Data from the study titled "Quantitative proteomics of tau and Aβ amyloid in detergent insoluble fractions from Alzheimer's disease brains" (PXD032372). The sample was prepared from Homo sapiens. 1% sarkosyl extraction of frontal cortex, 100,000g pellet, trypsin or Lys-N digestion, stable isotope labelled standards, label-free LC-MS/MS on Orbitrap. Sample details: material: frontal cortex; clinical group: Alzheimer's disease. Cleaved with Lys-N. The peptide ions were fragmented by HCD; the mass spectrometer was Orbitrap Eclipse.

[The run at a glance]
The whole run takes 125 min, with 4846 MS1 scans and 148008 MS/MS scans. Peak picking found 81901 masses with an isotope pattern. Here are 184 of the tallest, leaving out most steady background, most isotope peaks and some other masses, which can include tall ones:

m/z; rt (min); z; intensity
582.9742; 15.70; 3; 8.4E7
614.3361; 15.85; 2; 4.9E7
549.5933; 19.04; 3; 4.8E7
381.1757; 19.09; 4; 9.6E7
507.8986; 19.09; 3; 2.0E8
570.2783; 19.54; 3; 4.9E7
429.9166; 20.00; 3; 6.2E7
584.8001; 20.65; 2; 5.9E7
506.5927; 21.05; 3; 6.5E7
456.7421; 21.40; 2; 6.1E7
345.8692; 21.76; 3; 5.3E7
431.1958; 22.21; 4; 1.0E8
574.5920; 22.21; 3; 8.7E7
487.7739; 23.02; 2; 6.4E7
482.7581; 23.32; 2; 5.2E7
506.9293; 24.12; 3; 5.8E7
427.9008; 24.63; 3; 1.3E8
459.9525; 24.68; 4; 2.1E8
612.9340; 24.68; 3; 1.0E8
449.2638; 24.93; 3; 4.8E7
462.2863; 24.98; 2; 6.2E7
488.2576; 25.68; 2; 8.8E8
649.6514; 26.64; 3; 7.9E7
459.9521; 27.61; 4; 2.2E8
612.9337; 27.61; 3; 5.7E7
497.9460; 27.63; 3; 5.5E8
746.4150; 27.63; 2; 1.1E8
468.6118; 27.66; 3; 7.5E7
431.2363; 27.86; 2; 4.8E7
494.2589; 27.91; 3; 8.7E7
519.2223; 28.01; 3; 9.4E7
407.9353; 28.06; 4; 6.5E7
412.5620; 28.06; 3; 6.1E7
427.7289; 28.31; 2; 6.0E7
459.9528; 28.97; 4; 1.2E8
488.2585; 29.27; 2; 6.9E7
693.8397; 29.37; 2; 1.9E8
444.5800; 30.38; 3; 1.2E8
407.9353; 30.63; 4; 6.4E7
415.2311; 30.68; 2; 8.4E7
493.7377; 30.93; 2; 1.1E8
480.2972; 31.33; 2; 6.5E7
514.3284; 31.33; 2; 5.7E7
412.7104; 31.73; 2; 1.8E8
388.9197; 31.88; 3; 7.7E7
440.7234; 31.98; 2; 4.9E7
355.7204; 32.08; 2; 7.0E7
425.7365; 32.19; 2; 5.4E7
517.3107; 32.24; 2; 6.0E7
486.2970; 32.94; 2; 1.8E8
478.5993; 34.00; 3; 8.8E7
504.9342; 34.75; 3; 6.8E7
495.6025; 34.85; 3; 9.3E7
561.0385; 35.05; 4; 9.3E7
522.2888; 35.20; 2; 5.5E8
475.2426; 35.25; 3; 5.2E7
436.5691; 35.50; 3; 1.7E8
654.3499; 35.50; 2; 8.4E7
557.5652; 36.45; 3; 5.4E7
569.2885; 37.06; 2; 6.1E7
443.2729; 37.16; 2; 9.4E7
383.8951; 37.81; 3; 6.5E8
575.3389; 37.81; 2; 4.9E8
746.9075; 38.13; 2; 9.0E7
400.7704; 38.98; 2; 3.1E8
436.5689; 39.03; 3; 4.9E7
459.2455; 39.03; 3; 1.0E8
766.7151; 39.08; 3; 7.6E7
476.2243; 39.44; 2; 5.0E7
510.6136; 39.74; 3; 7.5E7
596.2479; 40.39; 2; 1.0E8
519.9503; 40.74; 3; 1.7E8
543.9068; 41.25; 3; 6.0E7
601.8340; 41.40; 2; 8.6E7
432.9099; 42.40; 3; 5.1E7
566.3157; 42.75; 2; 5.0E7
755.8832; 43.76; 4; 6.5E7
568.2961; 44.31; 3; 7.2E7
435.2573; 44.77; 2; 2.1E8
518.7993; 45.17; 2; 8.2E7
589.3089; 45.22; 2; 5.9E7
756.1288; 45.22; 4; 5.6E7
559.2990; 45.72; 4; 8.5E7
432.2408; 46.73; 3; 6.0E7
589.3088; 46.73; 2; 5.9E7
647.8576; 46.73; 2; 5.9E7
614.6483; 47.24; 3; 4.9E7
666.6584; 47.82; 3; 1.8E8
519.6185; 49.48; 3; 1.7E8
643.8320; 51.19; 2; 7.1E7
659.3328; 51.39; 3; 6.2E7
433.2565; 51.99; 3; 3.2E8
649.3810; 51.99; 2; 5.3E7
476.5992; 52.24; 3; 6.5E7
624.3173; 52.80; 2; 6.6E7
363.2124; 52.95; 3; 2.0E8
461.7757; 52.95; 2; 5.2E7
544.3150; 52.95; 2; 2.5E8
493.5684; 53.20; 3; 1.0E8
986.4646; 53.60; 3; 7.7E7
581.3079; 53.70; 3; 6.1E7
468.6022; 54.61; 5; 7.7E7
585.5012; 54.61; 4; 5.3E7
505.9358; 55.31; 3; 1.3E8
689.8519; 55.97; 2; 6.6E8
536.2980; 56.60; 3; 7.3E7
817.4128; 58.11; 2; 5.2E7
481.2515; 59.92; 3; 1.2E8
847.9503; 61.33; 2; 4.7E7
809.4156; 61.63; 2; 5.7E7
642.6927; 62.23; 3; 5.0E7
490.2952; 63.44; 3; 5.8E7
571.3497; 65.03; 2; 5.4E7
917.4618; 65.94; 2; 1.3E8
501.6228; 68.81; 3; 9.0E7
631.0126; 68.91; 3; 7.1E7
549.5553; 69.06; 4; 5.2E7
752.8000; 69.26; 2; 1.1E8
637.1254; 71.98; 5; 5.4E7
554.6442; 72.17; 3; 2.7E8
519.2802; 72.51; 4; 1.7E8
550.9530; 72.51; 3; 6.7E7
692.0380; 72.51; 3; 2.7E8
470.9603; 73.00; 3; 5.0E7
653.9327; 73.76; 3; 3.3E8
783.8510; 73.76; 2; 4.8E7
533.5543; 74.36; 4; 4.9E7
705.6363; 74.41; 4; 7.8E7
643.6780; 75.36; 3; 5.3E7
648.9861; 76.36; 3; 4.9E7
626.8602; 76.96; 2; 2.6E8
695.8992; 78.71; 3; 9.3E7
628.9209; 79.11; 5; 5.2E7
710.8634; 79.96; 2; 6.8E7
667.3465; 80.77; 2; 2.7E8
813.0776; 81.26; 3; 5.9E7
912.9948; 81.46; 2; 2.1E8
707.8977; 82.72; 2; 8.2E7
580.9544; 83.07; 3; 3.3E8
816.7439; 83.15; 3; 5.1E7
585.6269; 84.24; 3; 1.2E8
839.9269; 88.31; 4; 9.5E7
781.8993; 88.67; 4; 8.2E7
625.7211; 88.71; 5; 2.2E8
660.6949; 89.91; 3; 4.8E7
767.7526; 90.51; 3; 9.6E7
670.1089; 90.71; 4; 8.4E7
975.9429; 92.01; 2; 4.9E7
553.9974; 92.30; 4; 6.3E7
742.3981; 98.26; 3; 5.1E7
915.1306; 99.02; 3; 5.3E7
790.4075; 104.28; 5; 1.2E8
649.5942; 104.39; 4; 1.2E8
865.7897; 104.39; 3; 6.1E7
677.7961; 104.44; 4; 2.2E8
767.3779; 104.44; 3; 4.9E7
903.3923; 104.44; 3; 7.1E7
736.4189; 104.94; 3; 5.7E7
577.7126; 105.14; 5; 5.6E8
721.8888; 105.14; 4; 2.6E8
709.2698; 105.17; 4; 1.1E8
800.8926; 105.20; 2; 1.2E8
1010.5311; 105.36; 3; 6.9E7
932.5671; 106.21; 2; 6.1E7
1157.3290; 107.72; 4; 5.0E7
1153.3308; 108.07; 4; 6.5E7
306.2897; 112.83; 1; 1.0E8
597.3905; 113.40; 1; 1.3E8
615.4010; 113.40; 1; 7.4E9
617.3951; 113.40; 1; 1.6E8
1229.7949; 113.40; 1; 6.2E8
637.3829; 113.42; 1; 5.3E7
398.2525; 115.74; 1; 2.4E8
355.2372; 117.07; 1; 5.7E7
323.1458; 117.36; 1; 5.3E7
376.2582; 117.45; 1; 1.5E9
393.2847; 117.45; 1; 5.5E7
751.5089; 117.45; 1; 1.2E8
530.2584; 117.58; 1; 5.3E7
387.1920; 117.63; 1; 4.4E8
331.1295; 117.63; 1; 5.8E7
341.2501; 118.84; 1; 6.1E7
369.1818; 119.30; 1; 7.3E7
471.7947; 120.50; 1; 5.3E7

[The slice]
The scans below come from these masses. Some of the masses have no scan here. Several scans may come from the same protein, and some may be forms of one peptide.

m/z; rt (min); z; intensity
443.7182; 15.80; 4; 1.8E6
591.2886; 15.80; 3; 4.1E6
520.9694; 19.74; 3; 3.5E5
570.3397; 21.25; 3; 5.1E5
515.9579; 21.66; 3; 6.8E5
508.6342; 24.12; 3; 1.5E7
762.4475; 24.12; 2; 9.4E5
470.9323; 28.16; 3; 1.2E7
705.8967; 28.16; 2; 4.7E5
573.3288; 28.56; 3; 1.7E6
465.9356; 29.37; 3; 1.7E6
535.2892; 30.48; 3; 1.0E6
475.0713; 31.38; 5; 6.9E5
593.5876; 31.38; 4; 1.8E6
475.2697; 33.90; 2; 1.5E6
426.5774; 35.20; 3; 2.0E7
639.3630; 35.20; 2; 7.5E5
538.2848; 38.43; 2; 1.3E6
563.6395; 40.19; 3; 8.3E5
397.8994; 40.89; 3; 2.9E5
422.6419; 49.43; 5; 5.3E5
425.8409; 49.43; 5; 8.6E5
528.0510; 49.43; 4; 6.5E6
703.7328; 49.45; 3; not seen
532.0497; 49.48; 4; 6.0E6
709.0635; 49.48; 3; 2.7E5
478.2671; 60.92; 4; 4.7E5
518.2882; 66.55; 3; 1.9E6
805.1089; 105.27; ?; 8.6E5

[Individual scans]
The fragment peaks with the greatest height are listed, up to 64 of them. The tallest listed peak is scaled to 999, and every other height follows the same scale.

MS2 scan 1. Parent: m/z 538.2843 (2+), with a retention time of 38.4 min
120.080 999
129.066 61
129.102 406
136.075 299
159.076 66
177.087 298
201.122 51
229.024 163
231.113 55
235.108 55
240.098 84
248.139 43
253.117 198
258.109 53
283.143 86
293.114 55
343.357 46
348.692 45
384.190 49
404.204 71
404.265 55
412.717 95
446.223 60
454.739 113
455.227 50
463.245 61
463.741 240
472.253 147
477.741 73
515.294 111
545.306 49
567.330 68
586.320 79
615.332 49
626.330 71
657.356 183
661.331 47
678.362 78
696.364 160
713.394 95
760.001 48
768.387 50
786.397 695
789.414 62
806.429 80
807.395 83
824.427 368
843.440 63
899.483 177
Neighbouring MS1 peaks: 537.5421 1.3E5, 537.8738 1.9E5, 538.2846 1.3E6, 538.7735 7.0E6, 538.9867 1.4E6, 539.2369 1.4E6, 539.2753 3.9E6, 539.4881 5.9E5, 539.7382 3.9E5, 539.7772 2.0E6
Assigned peaks:
786.397 b8
177.087 y2
657.356 b7
899.483 b9
586.320 b6
159.076 y2-H2O
768.387 b8-H2O
Best candidate: KSVEAAAELSA (0.90)

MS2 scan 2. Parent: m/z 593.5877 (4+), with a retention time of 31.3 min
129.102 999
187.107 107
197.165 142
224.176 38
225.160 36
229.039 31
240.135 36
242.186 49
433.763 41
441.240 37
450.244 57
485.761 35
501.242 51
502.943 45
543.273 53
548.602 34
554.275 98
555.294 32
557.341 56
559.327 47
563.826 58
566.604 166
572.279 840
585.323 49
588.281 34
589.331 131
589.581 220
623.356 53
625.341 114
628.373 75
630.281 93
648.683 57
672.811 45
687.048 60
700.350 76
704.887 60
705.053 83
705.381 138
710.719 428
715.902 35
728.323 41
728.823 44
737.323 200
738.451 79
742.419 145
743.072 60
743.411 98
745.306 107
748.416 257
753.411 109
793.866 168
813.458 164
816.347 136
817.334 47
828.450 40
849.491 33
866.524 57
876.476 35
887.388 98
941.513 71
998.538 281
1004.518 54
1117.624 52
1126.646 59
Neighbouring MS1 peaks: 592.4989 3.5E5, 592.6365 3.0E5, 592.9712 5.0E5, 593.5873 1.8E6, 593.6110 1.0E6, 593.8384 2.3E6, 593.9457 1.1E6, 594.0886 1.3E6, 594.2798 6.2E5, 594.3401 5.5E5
Assigned peaks:
710.719 y22+++
998.538 y10
748.416 y23+++
589.581 prec-NH3++++ isotope
813.458 y8
742.419 y7
589.331 prec-NH3++++
753.411 y15++
187.107 y2
628.373 y6
941.513 y9
687.048 y21+++
704.887 y14++
563.826 y11++
866.524 b9
557.341 y5
623.356 b13++
242.186 b2
559.327 b12++
433.763 b9++
224.176 b2-H2O
225.160 b2-NH3
240.135 int AAP
849.491 b9-NH3
Best candidate: KIATPRGAAPPGQKGQANATRIPA (0.99)

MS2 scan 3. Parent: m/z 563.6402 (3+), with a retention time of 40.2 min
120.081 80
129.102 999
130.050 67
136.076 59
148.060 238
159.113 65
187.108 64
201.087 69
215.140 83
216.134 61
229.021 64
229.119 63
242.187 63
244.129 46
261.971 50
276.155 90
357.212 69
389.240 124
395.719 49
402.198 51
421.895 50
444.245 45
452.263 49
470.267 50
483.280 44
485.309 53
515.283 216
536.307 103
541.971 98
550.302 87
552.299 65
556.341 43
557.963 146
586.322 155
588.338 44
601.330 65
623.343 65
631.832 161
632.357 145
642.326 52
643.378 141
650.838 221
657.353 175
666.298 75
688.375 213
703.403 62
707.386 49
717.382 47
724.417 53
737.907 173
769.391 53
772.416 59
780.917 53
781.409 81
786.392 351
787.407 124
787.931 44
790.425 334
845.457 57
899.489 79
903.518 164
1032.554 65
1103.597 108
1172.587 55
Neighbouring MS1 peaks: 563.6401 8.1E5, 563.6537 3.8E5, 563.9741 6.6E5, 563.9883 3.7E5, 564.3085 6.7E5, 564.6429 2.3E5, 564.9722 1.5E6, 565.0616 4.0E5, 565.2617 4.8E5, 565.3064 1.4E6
Compared with scan 1, the neutral mass is about 613.34 Da heavier. Recurring here: scan 1's b6, b7, b8 and b9. Moved by the same mass: scan 1's y2 to 790.425 (y7 here).
Assigned peaks:
786.392 b8
790.425 y7
148.060 y1
650.838 b13++
515.283 b5
657.353 b7
903.518 y8
586.322 b6
557.963 prec-NH3+++
632.357 y5
389.240 y3
1103.597 y10
276.155 y2
899.489 b9
357.212 int KDL
201.087 int EA
130.050 y1-H2O
159.113 int SV-CO
1032.554 y9
623.343 y12++
552.299 y10++
187.108 int SV
229.119 int VE
242.187 int LK
703.403 y6
216.134 b2
772.416 y7-H2O
485.309 int KDLK
780.917 y15++
642.326 b13-NH3++
402.198 int SAKD
707.386 b14++
452.263 y8++
395.719 y7++
244.129 int KD
444.245 b4
Best candidate: KSVEAAAELSAKDLKE (0.99)

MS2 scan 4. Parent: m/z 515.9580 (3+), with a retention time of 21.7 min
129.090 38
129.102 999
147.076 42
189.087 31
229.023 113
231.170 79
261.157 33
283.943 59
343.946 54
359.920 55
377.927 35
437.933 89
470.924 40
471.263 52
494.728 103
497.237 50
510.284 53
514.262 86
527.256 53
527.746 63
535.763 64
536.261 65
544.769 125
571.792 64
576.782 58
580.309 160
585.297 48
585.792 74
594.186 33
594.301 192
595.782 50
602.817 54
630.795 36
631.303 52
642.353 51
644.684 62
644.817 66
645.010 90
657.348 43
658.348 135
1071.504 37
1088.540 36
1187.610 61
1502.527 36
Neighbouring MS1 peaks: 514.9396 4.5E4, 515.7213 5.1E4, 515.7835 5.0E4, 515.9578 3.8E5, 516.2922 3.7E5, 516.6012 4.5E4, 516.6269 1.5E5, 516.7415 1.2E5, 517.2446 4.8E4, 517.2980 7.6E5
Assigned peaks:
594.301 b12++
658.348 b13++
544.769 b11++
514.262 b5
231.170 y2
585.792 b12-NH3++
536.261 b11-NH3++
535.763 b11-H2O++
1187.610 b12
510.284 prec-NH3+++
642.353 b6
497.237 b5-NH3
585.297 b12-H2O++
1071.504 b11-NH3
1088.540 b11
Best candidate: KANAEKTSGSNVKIV (0.90)

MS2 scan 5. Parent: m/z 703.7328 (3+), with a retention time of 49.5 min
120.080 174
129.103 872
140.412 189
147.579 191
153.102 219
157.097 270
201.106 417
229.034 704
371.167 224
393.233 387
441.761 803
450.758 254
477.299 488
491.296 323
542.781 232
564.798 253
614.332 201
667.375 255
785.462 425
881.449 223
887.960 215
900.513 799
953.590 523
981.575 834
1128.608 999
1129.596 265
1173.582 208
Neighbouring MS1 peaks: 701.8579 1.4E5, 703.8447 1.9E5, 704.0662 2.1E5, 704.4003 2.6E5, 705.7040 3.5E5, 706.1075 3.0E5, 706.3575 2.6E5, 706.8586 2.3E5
Assigned peaks:
1128.608 y10
981.575 b9
441.761 b8++
900.513 y8
953.590 a9
785.462 b7
393.233 b7++
491.296 b9++
667.375 int PDLKNV
450.758 y8++
564.798 y10++
614.332 y11++
Best candidate: KSRLQTAPVPMPDLKNVKS (0.60); other (0.40)

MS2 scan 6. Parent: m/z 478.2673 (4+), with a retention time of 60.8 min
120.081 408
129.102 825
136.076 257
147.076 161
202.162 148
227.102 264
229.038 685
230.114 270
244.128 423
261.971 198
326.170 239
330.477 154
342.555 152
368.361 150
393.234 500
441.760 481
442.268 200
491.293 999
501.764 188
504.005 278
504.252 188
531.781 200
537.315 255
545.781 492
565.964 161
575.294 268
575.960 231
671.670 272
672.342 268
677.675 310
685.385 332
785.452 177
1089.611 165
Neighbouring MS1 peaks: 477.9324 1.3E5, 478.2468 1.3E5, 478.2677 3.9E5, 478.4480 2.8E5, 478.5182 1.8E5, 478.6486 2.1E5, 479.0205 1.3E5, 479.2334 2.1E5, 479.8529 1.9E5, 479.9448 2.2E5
Assigned peaks:
491.293 b9++
393.234 b7++
441.760 b8++
685.385 y6
326.170 int PDL
785.452 b7
Best candidate: KSRLQTAPVPM[+15.9949]PDLKNV (0.90)

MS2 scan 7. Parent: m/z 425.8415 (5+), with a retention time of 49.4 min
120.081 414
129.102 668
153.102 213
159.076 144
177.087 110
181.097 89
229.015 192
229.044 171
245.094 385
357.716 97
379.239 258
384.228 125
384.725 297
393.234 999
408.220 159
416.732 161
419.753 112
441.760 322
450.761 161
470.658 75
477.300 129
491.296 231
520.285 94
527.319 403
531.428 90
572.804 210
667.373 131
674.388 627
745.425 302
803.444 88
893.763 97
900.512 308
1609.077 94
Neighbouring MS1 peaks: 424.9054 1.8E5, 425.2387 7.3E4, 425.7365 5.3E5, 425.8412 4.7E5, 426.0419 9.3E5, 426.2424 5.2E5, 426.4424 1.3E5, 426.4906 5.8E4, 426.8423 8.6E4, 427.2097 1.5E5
Compared with scan 6, this peptide measures about 215.13 Da heavier. The peaks in common include that scan's b7++, b8++ and b9++. Shifted by that mass: scan 6's y6 to 900.512 (y8 here).
Assigned peaks:
393.234 b7++
441.760 b8++
900.512 y8
384.725 b7-NH3++
491.296 b9++
572.804 y10++
450.761 y8++
667.373 int PDLKNV
384.228 b7-H2O++
357.716 b6++
Best candidate: KSRLQTAPVPM[+15.9949]PDLKNVKS (0.90)

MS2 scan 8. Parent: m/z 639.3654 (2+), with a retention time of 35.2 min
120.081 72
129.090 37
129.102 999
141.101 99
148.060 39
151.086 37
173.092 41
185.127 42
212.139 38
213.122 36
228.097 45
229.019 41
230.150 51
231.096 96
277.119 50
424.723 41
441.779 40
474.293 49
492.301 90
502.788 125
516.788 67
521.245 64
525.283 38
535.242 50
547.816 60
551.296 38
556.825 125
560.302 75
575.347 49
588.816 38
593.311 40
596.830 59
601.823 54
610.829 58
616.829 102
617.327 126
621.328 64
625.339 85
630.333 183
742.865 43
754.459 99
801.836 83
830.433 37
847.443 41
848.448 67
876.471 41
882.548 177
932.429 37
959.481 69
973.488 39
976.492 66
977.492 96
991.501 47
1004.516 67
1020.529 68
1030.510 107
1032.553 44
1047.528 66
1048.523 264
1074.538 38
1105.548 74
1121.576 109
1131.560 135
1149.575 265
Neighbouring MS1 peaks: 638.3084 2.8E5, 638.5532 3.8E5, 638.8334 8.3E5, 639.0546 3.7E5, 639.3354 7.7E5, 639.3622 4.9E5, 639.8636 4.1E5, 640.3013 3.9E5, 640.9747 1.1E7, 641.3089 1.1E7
Assigned peaks:
882.548 b8
556.825 b10++
754.459 b7
492.301 b9++
120.081 Imm-F
547.816 b10-H2O++
277.119 y2-H2O
441.779 b8++
Best candidate: KAVRDALKTEF (0.90)

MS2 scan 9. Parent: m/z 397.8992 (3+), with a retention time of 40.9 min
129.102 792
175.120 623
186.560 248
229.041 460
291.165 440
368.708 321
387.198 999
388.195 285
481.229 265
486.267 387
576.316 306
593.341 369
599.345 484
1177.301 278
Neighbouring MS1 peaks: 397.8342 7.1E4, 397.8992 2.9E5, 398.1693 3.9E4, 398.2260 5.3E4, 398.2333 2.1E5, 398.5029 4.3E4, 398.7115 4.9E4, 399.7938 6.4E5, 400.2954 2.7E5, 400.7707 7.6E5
Assigned peaks:
387.198 y3
175.120 y1
599.345 y5
486.267 y4
593.341 b5
368.708 y6++
576.316 b5-NH3
Best candidate: KIDVHLVPDR (0.99)

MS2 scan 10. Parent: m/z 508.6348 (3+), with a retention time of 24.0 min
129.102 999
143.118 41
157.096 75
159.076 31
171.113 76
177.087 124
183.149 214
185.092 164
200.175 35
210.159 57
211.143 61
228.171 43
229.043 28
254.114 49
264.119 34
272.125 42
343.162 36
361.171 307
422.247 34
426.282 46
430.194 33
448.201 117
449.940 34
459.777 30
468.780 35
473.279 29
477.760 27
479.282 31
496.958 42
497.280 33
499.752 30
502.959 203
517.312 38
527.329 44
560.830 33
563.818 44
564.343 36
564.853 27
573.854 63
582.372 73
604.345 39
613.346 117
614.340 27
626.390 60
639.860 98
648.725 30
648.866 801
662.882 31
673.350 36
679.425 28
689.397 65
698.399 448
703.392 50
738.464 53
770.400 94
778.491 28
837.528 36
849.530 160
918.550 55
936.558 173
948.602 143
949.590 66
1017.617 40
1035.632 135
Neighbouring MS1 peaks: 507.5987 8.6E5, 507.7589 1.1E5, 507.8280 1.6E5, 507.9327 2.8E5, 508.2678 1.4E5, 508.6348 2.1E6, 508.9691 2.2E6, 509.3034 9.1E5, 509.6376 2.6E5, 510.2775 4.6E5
Assigned peaks:
648.866 y13++
698.399 y14++
361.171 y4
502.959 prec-NH3+++
185.092 int SP
948.602 b9
177.087 y2
448.201 y5
613.346 y12++
639.860 y13-H2O++
770.400 y8
171.113 int VA
157.096 int SP-CO
582.372 b11++
689.397 y14-H2O++
573.854 b11-NH3++
211.143 b2-NH3
210.159 b2-H2O
254.114 int SPS-H2O
426.282 b8++
563.818 y11++
228.171 b2
272.125 int SPS
143.118 int VA-CO
604.345 y12-H2O++
673.350 y7
343.162 y4-H2O
200.175 a2
264.119 y3
430.194 y5-H2O
159.076 y2-H2O
Best candidate: KVAVVRTPPKSPSSA (0.99)

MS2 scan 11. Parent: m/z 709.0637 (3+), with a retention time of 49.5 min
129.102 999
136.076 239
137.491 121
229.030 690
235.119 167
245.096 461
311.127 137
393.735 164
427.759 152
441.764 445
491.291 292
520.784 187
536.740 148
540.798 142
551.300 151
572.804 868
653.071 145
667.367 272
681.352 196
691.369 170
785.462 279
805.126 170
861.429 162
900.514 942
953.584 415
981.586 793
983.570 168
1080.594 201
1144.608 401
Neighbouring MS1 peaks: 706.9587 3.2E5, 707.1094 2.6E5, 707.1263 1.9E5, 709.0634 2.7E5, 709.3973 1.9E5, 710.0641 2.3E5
The same neutral mass as scan 7, at another charge and at about the same time. Shared peaks include that scan's b8++, b9++, y8 and y10++.
Assigned peaks:
900.514 y8
572.804 y10++
981.586 b9
245.096 int PM[+15.9949]
441.764 b8++
953.584 a9
1144.608 y10
491.291 b9++
785.462 b7
Best candidate: KSRLQTAPVPM[+15.9949]PDLKNVKS (0.60); other (0.40)

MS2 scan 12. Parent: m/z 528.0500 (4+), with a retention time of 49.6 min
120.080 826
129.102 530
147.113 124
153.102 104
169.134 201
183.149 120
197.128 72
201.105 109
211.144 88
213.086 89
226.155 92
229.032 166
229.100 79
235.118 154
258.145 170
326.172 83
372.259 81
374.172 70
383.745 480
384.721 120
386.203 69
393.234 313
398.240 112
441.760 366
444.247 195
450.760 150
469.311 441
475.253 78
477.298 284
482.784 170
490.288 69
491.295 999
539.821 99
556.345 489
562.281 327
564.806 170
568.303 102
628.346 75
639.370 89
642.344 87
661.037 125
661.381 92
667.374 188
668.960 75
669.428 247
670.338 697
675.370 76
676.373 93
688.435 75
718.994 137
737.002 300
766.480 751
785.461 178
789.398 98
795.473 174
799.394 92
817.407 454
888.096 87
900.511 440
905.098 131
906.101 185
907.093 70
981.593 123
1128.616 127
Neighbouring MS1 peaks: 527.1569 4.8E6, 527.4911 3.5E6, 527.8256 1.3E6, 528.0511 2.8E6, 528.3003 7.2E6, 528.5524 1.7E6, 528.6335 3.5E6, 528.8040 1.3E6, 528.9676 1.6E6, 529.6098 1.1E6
Compared with scan 7, the neutral mass is about 16.00 Da lighter. Recurring here: that scan's b7++, b8++, b9++, y8 and y8++. Shifted by that mass, divided by the ion's charge: scan 7's y10++ to 564.806.
Assigned peaks:
491.295 b9++
900.511 y8
441.760 b8++
393.234 b7++
667.374 int PDLKNV
785.461 b7
564.806 y10++
482.784 b9-NH3++
450.760 y8++
1128.616 y10
661.037 y18+++
384.721 b7-NH3++
539.821 b10++
326.172 int PDL
688.435 y6
Best candidate: KSRLQTAPVPMPDLKNVKS (0.90)
Probably mixed in: KESVPEFPLSPPKK [z=3] - y1 147.113, b2 258.145, y3 372.259, b4 444.247, y4 469.311, y5 556.345, y6 669.428, b6 670.338, y7 766.480, b7 817.407

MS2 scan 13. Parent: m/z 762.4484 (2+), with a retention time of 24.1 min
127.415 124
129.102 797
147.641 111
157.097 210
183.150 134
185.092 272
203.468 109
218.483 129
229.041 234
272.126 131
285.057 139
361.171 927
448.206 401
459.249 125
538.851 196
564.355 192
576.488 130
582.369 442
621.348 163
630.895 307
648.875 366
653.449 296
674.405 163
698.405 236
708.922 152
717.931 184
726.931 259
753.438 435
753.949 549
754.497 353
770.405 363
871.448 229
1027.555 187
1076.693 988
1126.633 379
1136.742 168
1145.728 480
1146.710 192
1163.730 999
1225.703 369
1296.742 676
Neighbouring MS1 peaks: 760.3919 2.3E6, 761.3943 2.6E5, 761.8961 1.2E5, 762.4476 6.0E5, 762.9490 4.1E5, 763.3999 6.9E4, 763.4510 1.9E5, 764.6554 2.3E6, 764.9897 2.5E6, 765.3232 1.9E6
The same neutral mass as scan 10, at another charge and at about the same time. The peaks in common include that scan's b11++, y4, y5, y8, y13++ and y14++.
Assigned peaks:
1163.730 b11
1076.693 b10
361.171 y4
1296.742 y13
753.949 prec-NH3++
1145.728 b11-H2O
582.369 b11++
753.438 prec-H2O++
448.206 y5
1126.633 y11
1225.703 y12
648.875 y13++
770.405 y8
754.497 b7
630.895 b12++
653.449 b6
185.092 int SP
698.405 y14++
871.448 y9
157.097 int SP-CO
538.851 b10++
1146.710 b11-NH3
1027.555 y10
717.931 b14++
674.405 b13++
708.922 b14-H2O++
272.126 int SPS
Best candidate: KVAVVRTPPKSPSSA (0.99)

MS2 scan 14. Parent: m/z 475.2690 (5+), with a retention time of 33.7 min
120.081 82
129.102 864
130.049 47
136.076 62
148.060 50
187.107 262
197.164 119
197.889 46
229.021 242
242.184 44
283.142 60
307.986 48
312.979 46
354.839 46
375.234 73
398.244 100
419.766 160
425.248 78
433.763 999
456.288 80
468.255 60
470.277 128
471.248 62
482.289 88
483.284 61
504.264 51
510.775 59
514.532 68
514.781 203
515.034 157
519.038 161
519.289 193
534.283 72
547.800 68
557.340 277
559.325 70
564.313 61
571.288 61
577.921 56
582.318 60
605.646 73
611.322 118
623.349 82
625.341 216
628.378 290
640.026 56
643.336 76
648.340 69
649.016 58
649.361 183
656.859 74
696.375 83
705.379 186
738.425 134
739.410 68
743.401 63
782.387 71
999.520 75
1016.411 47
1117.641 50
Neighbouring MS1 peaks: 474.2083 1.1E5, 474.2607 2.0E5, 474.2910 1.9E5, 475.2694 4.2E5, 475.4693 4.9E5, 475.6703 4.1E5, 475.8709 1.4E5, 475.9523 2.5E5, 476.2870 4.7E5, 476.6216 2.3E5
Relative to scan 2, the neutral mass is about 0.99 Da heavier. Recurring here: that scan's b2, b9++, b12++, b13++, y2, y5 and y6. Moved by the same mass, divided by the ion's charge: scan 2's y7 to 743.401, y10 to 999.520, y11++ to 564.313, y14++ to 705.379.
Assigned peaks:
433.763 b9++
628.378 y6
557.340 y5
187.107 y2
705.379 y14++
398.244 b8++
482.289 b10++
696.375 y14-H2O++
623.349 b13++
456.288 y4
425.248 b9-NH3++
999.520 y10
656.859 y13++
559.325 b12++
648.340 y13-NH3++
743.401 y7
564.313 y11++
582.318 b18+++
468.255 int PGQKG
283.142 int PGQ
1117.641 b12
242.184 b2
Best candidate: KIATPRGAAPPGQKGQAN[+0.9840]ATRIPA (0.98)

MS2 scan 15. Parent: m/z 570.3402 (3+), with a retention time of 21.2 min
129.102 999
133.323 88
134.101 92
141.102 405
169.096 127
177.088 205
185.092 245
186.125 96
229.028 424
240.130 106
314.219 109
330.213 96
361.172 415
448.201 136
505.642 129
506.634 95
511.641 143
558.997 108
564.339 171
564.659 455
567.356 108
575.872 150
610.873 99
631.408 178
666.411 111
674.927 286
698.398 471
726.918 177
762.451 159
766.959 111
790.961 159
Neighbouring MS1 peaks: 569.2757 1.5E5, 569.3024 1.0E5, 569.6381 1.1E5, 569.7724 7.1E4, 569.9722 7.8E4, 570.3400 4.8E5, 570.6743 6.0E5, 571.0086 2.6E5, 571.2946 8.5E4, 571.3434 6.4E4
Assigned peaks:
698.398 y14++
564.659 prec-NH3+++
361.172 y4
674.927 b12++
185.092 int SP
177.088 y2
631.408 b11++
564.339 prec-H2O+++
790.961 y15++
448.201 y5
666.411 b12-NH3++
766.959 b14++
314.219 b2
567.356 b10++
Best candidate: KK[+57.0215]VAVVRTPPKSPSSA (0.25); [+57.0215]-KKVAVVRTPPKSPSSA (0.05); other (0.70)
Positional isomers that this scan does not fully resolve.

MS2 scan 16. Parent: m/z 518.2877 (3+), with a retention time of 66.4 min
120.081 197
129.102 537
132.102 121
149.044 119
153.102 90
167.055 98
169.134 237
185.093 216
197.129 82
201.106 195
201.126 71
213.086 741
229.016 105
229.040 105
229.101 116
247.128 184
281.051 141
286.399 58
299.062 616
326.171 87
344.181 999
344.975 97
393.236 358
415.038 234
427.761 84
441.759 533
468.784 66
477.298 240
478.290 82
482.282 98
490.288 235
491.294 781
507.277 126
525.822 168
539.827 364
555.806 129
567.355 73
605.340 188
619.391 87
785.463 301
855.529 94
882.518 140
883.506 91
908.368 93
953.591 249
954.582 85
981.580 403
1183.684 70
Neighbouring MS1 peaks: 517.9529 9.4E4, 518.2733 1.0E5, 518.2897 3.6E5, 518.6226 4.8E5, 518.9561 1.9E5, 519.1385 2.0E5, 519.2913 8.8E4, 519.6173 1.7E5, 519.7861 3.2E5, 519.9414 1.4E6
Against scan 12, this peptide measures about 556.33 Da lighter. Recurring here: that scan's b7, b7++, b8++, b9++ and b10++. Moved by the same mass: scan 12's y6 to 132.102 (y1 here), y8 to 344.181 (y3 here).
Assigned peaks:
344.181 y3
491.294 b9++
213.086 int PD
441.759 b8++
981.580 b9
539.827 b10++
393.236 b7++
785.463 b7
953.591 a9
169.134 int PV-CO
185.093 int PD-CO
201.106 int PM-CO
605.340 b11++
247.128 y2
882.518 b8
132.102 y1
229.101 int PM
326.171 y3-H2O
197.129 int PV
Best candidate: KSRLQTAPVPMPDL (0.99)

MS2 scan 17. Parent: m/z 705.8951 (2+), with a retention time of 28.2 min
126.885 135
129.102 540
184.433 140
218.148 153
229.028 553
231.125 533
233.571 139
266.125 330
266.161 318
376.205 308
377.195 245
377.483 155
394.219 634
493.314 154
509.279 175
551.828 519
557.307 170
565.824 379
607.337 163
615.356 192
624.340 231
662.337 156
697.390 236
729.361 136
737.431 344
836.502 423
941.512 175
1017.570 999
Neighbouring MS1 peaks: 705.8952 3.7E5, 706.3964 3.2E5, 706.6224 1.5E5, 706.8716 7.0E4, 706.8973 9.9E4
Assigned peaks:
1017.570 b10
394.219 b3
565.824 b11++
266.125 int HQ
266.161 b2
376.205 b3-H2O
377.195 b3-NH3
697.390 prec-NH3++
615.356 b12++
509.279 b10++
557.307 b11-NH3++
662.337 b7
Best candidate: KHQPGGGKVQIVY (0.99)

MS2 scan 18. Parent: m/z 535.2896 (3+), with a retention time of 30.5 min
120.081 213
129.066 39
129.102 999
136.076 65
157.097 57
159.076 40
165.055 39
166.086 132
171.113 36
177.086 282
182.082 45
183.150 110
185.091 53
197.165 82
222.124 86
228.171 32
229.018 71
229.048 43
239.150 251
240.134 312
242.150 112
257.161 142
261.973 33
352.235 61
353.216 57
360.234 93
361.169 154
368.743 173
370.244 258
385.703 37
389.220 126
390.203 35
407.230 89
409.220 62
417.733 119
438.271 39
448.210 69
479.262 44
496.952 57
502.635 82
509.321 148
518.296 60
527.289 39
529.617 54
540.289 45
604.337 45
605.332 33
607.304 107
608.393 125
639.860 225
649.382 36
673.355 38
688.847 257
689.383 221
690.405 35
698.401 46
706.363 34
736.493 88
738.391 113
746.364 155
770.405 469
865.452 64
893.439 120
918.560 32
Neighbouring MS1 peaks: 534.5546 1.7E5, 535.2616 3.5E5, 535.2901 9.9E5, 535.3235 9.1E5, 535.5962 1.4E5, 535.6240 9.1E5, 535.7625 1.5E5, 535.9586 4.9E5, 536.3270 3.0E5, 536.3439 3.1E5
Relative to scan 10, the neutral mass is about 79.96 Da heavier. Shared peaks include scan 10's b2, y2, y4, y5, y7 and y8. Shifted by that mass, divided by the ion's charge: that scan's y13++ to 688.847, y14++ to 738.391.
Assigned peaks:
770.405 y8
177.086 y2
688.847 y13++
639.860 y13-H3PO4++
689.383 y14-H3PO4++
368.743 b7-H3PO4++
361.169 y4
417.733 b7++
738.391 y14++
736.493 b7-H3PO4
502.635 prec-H3PO4+++
448.210 y5
409.220 b7-NH3++
529.617 prec-NH3+++
604.337 y12-H3PO4++
159.076 y2-H2O
673.355 y7
385.703 y8++
228.171 b2
Best candidate: KVAVVRT[+79.9663]PPKSPSSA (0.80); other (0.20)

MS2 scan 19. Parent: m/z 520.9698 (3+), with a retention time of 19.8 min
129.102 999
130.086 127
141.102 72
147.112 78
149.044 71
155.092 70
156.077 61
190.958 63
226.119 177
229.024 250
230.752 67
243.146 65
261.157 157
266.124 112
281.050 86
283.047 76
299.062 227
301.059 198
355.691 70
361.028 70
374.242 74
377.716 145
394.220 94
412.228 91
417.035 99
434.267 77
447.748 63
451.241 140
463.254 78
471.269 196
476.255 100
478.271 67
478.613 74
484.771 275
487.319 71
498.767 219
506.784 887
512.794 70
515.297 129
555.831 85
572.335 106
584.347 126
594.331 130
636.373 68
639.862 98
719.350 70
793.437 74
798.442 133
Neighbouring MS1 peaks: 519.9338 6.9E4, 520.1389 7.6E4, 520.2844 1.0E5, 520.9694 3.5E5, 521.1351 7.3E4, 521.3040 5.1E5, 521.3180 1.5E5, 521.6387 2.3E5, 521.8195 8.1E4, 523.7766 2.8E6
Assigned peaks:
129.102 y1-H2O
226.119 b3++
261.157 y2
451.241 b3
594.331 b11++
515.297 prec-NH3+++
130.086 y1-NH3
555.831 y11++
147.112 y1
374.242 y3
487.319 y4
719.350 b7
478.271 y13+++
243.146 y2-H2O
Best candidate: KH[+57.0215]QPGGGKVQIINK (0.30); [+57.0215]-KHQPGGGKVQIINK (0.05); other (0.65)
Positional isomers that this scan does not fully resolve.

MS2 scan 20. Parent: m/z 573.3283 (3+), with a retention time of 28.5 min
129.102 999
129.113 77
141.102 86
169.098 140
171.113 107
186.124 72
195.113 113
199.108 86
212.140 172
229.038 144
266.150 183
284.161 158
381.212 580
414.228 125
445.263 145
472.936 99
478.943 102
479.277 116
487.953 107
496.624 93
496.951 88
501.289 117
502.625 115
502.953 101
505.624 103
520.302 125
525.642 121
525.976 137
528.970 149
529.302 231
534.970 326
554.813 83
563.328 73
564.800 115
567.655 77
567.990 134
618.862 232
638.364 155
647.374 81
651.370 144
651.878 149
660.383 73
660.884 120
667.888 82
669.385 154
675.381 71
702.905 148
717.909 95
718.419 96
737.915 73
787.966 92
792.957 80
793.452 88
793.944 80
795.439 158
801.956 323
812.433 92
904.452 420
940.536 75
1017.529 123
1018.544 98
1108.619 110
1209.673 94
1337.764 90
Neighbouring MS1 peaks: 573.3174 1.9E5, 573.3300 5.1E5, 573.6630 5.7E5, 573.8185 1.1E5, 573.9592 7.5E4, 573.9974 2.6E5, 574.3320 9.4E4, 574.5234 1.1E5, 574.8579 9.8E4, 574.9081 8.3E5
Assigned peaks:
381.212 y4
801.956 b16++
618.862 b12++
266.150 y3-H2O
284.161 y3
795.439 y16++
669.385 b13++
702.905 y14++
169.098 b2-NH3
567.990 prec-NH3+++ isotope
414.228 b8++
1108.619 b11
717.909 b14++
1337.764 b13
793.452 b16-H2O++ isotope
554.813 b11++
792.957 b16-H2O++
129.113 Imm-R
567.655 prec-NH3+++
940.536 b9
660.383 b13-H2O++
186.124 b2
Best candidate: KGQANATRIPAKTPPAP (0.99)

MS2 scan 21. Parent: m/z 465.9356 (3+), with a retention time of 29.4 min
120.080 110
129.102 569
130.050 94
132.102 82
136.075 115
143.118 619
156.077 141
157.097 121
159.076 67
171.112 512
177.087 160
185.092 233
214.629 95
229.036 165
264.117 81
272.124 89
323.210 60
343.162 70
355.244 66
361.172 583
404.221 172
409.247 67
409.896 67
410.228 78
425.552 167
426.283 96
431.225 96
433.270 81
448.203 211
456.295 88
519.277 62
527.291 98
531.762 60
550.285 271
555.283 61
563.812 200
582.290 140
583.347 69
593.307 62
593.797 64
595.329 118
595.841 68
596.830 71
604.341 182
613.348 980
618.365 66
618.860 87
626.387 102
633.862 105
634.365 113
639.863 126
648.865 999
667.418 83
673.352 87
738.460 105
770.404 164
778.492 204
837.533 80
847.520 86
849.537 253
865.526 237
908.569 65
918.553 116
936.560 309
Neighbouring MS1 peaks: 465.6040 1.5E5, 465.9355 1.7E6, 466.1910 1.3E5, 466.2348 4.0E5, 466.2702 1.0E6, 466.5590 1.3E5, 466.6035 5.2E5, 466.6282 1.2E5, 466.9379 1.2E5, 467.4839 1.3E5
Against scan 13, the neutral mass is about 128.10 Da lighter. The peaks in common include that scan's y4, y5, y8 and y13++.
Assigned peaks:
648.865 y13++
613.348 y12++
143.118 a2
361.172 y4
171.112 b2
185.092 int SP
448.203 y5
563.812 y11++
604.341 y12-H2O++
770.404 y8
177.087 y2
639.863 y13-H2O++
157.097 int SP-CO
426.283 int AVVR
272.124 int SPS
456.295 int VVRT
673.352 y7
264.117 y3
343.162 y4-H2O
159.076 y2-H2O
355.244 int VVR
Best candidate: VAVVRTPPKSPSSA (0.99)

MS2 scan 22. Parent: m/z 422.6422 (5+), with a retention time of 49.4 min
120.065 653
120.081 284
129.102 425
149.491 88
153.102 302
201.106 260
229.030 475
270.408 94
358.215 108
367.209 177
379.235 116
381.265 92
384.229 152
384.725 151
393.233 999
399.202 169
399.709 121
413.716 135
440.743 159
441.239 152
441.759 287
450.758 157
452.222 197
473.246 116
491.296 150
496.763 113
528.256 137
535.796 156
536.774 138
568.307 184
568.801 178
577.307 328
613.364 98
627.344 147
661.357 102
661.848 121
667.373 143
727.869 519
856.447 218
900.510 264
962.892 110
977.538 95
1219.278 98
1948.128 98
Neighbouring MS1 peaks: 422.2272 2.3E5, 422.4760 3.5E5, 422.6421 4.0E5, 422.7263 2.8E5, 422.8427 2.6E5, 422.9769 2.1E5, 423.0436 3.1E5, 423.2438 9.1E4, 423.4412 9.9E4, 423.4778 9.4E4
Same neutral mass as scan 12, in a different charge state and at about the same time. Recurring here: scan 12's b7++, b8++, b9++, y8 and y8++.
Assigned peaks:
393.233 b7++
441.759 b8++
900.510 y8
568.307 int PDLKN
450.758 y8++
384.229 b7-H2O++
491.296 b9++
667.373 int PDLKNV
Best candidate: KSRLQTAPVPMPDLKNVKS (0.60); other (0.40)

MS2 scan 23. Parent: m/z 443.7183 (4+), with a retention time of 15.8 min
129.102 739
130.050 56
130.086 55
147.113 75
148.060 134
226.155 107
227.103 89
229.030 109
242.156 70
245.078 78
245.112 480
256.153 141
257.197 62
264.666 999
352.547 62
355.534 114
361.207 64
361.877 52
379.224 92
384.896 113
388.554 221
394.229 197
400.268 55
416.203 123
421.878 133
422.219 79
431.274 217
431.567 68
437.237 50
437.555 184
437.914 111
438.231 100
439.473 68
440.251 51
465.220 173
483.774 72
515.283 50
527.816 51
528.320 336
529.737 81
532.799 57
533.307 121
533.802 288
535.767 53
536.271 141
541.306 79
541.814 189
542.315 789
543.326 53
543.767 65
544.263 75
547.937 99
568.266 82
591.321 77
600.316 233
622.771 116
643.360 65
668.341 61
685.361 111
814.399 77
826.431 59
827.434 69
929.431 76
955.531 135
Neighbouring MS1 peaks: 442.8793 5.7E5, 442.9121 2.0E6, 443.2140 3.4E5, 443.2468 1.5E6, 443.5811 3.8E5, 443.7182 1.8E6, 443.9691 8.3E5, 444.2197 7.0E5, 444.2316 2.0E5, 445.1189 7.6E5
Assigned peaks:
264.666 y4++
528.320 y4
431.274 y3
465.220 b8++
256.153 y4-NH3++
622.771 b11++
685.361 b6
529.737 b9++
422.219 y7++
814.399 b7
929.431 b8
544.263 y9++
643.360 y5
668.341 b6-NH3
130.050 y1-NH3
Best candidate: KRAAEEEDEADPKRQ (0.99)

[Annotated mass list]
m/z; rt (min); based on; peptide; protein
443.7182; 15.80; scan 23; KRAAEEEDEADPKRQ; PTMS
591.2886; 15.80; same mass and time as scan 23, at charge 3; KRAAEEEDEADPKRQ; PTMS
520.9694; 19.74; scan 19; KH[+57.0215]QPGGGKVQIINK (only a guess); MAPT, if the peptide is right
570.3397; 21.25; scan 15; KK[+57.0215]VAVVRTPPKSPSSA (only a guess); MAPT, if the peptide is right
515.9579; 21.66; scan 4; KANAEKTSGSNVKIV; ATP5F1E
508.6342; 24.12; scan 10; KVAVVRTPPKSPSSA; MAPT
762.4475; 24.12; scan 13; KVAVVRTPPKSPSSA; MAPT
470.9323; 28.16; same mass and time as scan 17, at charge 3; KHQPGGGKVQIVY; a variant or close relative of MAPT
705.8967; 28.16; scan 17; KHQPGGGKVQIVY; a variant or close relative of MAPT
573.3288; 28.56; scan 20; KGQANATRIPAKTPPAP; MAPT
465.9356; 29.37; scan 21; VAVVRTPPKSPSSA; MAPT
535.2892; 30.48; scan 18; KVAVVRT[+79.9663]PPKSPSSA (uncertain); MAPT, if the peptide is right
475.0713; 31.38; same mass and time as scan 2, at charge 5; KIATPRGAAPPGQKGQANATRIPA; MAPT
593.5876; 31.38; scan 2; KIATPRGAAPPGQKGQANATRIPA; MAPT
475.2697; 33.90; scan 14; KIATPRGAAPPGQKGQAN[+0.9840]ATRIPA; MAPT
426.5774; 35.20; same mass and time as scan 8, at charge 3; KAVRDALKTEF; ATP5F1E
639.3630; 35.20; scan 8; KAVRDALKTEF; ATP5F1E
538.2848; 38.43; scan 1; KSVEAAAELSA; PTMS
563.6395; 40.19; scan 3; KSVEAAAELSAKDLKE; PTMS
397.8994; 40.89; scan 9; KIDVHLVPDR; CFH
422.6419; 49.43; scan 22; KSRLQTAPVPMPDLKNVKS (uncertain); MAPT, if the peptide is right
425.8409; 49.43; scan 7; KSRLQTAPVPM[+15.9949]PDLKNVKS; MAPT
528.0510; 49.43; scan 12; KSRLQTAPVPMPDLKNVKS; MAPT
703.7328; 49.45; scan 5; KSRLQTAPVPMPDLKNVKS (uncertain); MAPT, if the peptide is right
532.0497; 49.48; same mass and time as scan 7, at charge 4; KSRLQTAPVPM[+15.9949]PDLKNVKS; MAPT
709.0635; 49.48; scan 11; KSRLQTAPVPM[+15.9949]PDLKNVKS (uncertain); MAPT, if the peptide is right
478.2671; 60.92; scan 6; KSRLQTAPVPM[+15.9949]PDLKNV; MAPT
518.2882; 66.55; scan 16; KSRLQTAPVPMPDL; MAPT
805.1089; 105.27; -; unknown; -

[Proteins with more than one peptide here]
- Scans 1, 3 and 23: 3 peptides of Parathymosin (PTMS, P20962). These scans cover residues 4-19 and 80-94 of its 102 residues.
- Scans 2, 6, 7, 10, 12, 13, 14, 16, 17, 20 and 21: 8 peptides of Microtubule-associated protein tau (MAPT, P10636) or of its close relatives. Scans 5, 11, 15, 18, 19 and 22 may belong here too.
- Scans 4 and 8: 2 peptides of ATP synthase F(1) complex subunit epsilon, mitochondrial (ATP5F1E, P56381). These scans cover residues 21-46 of its 51 residues.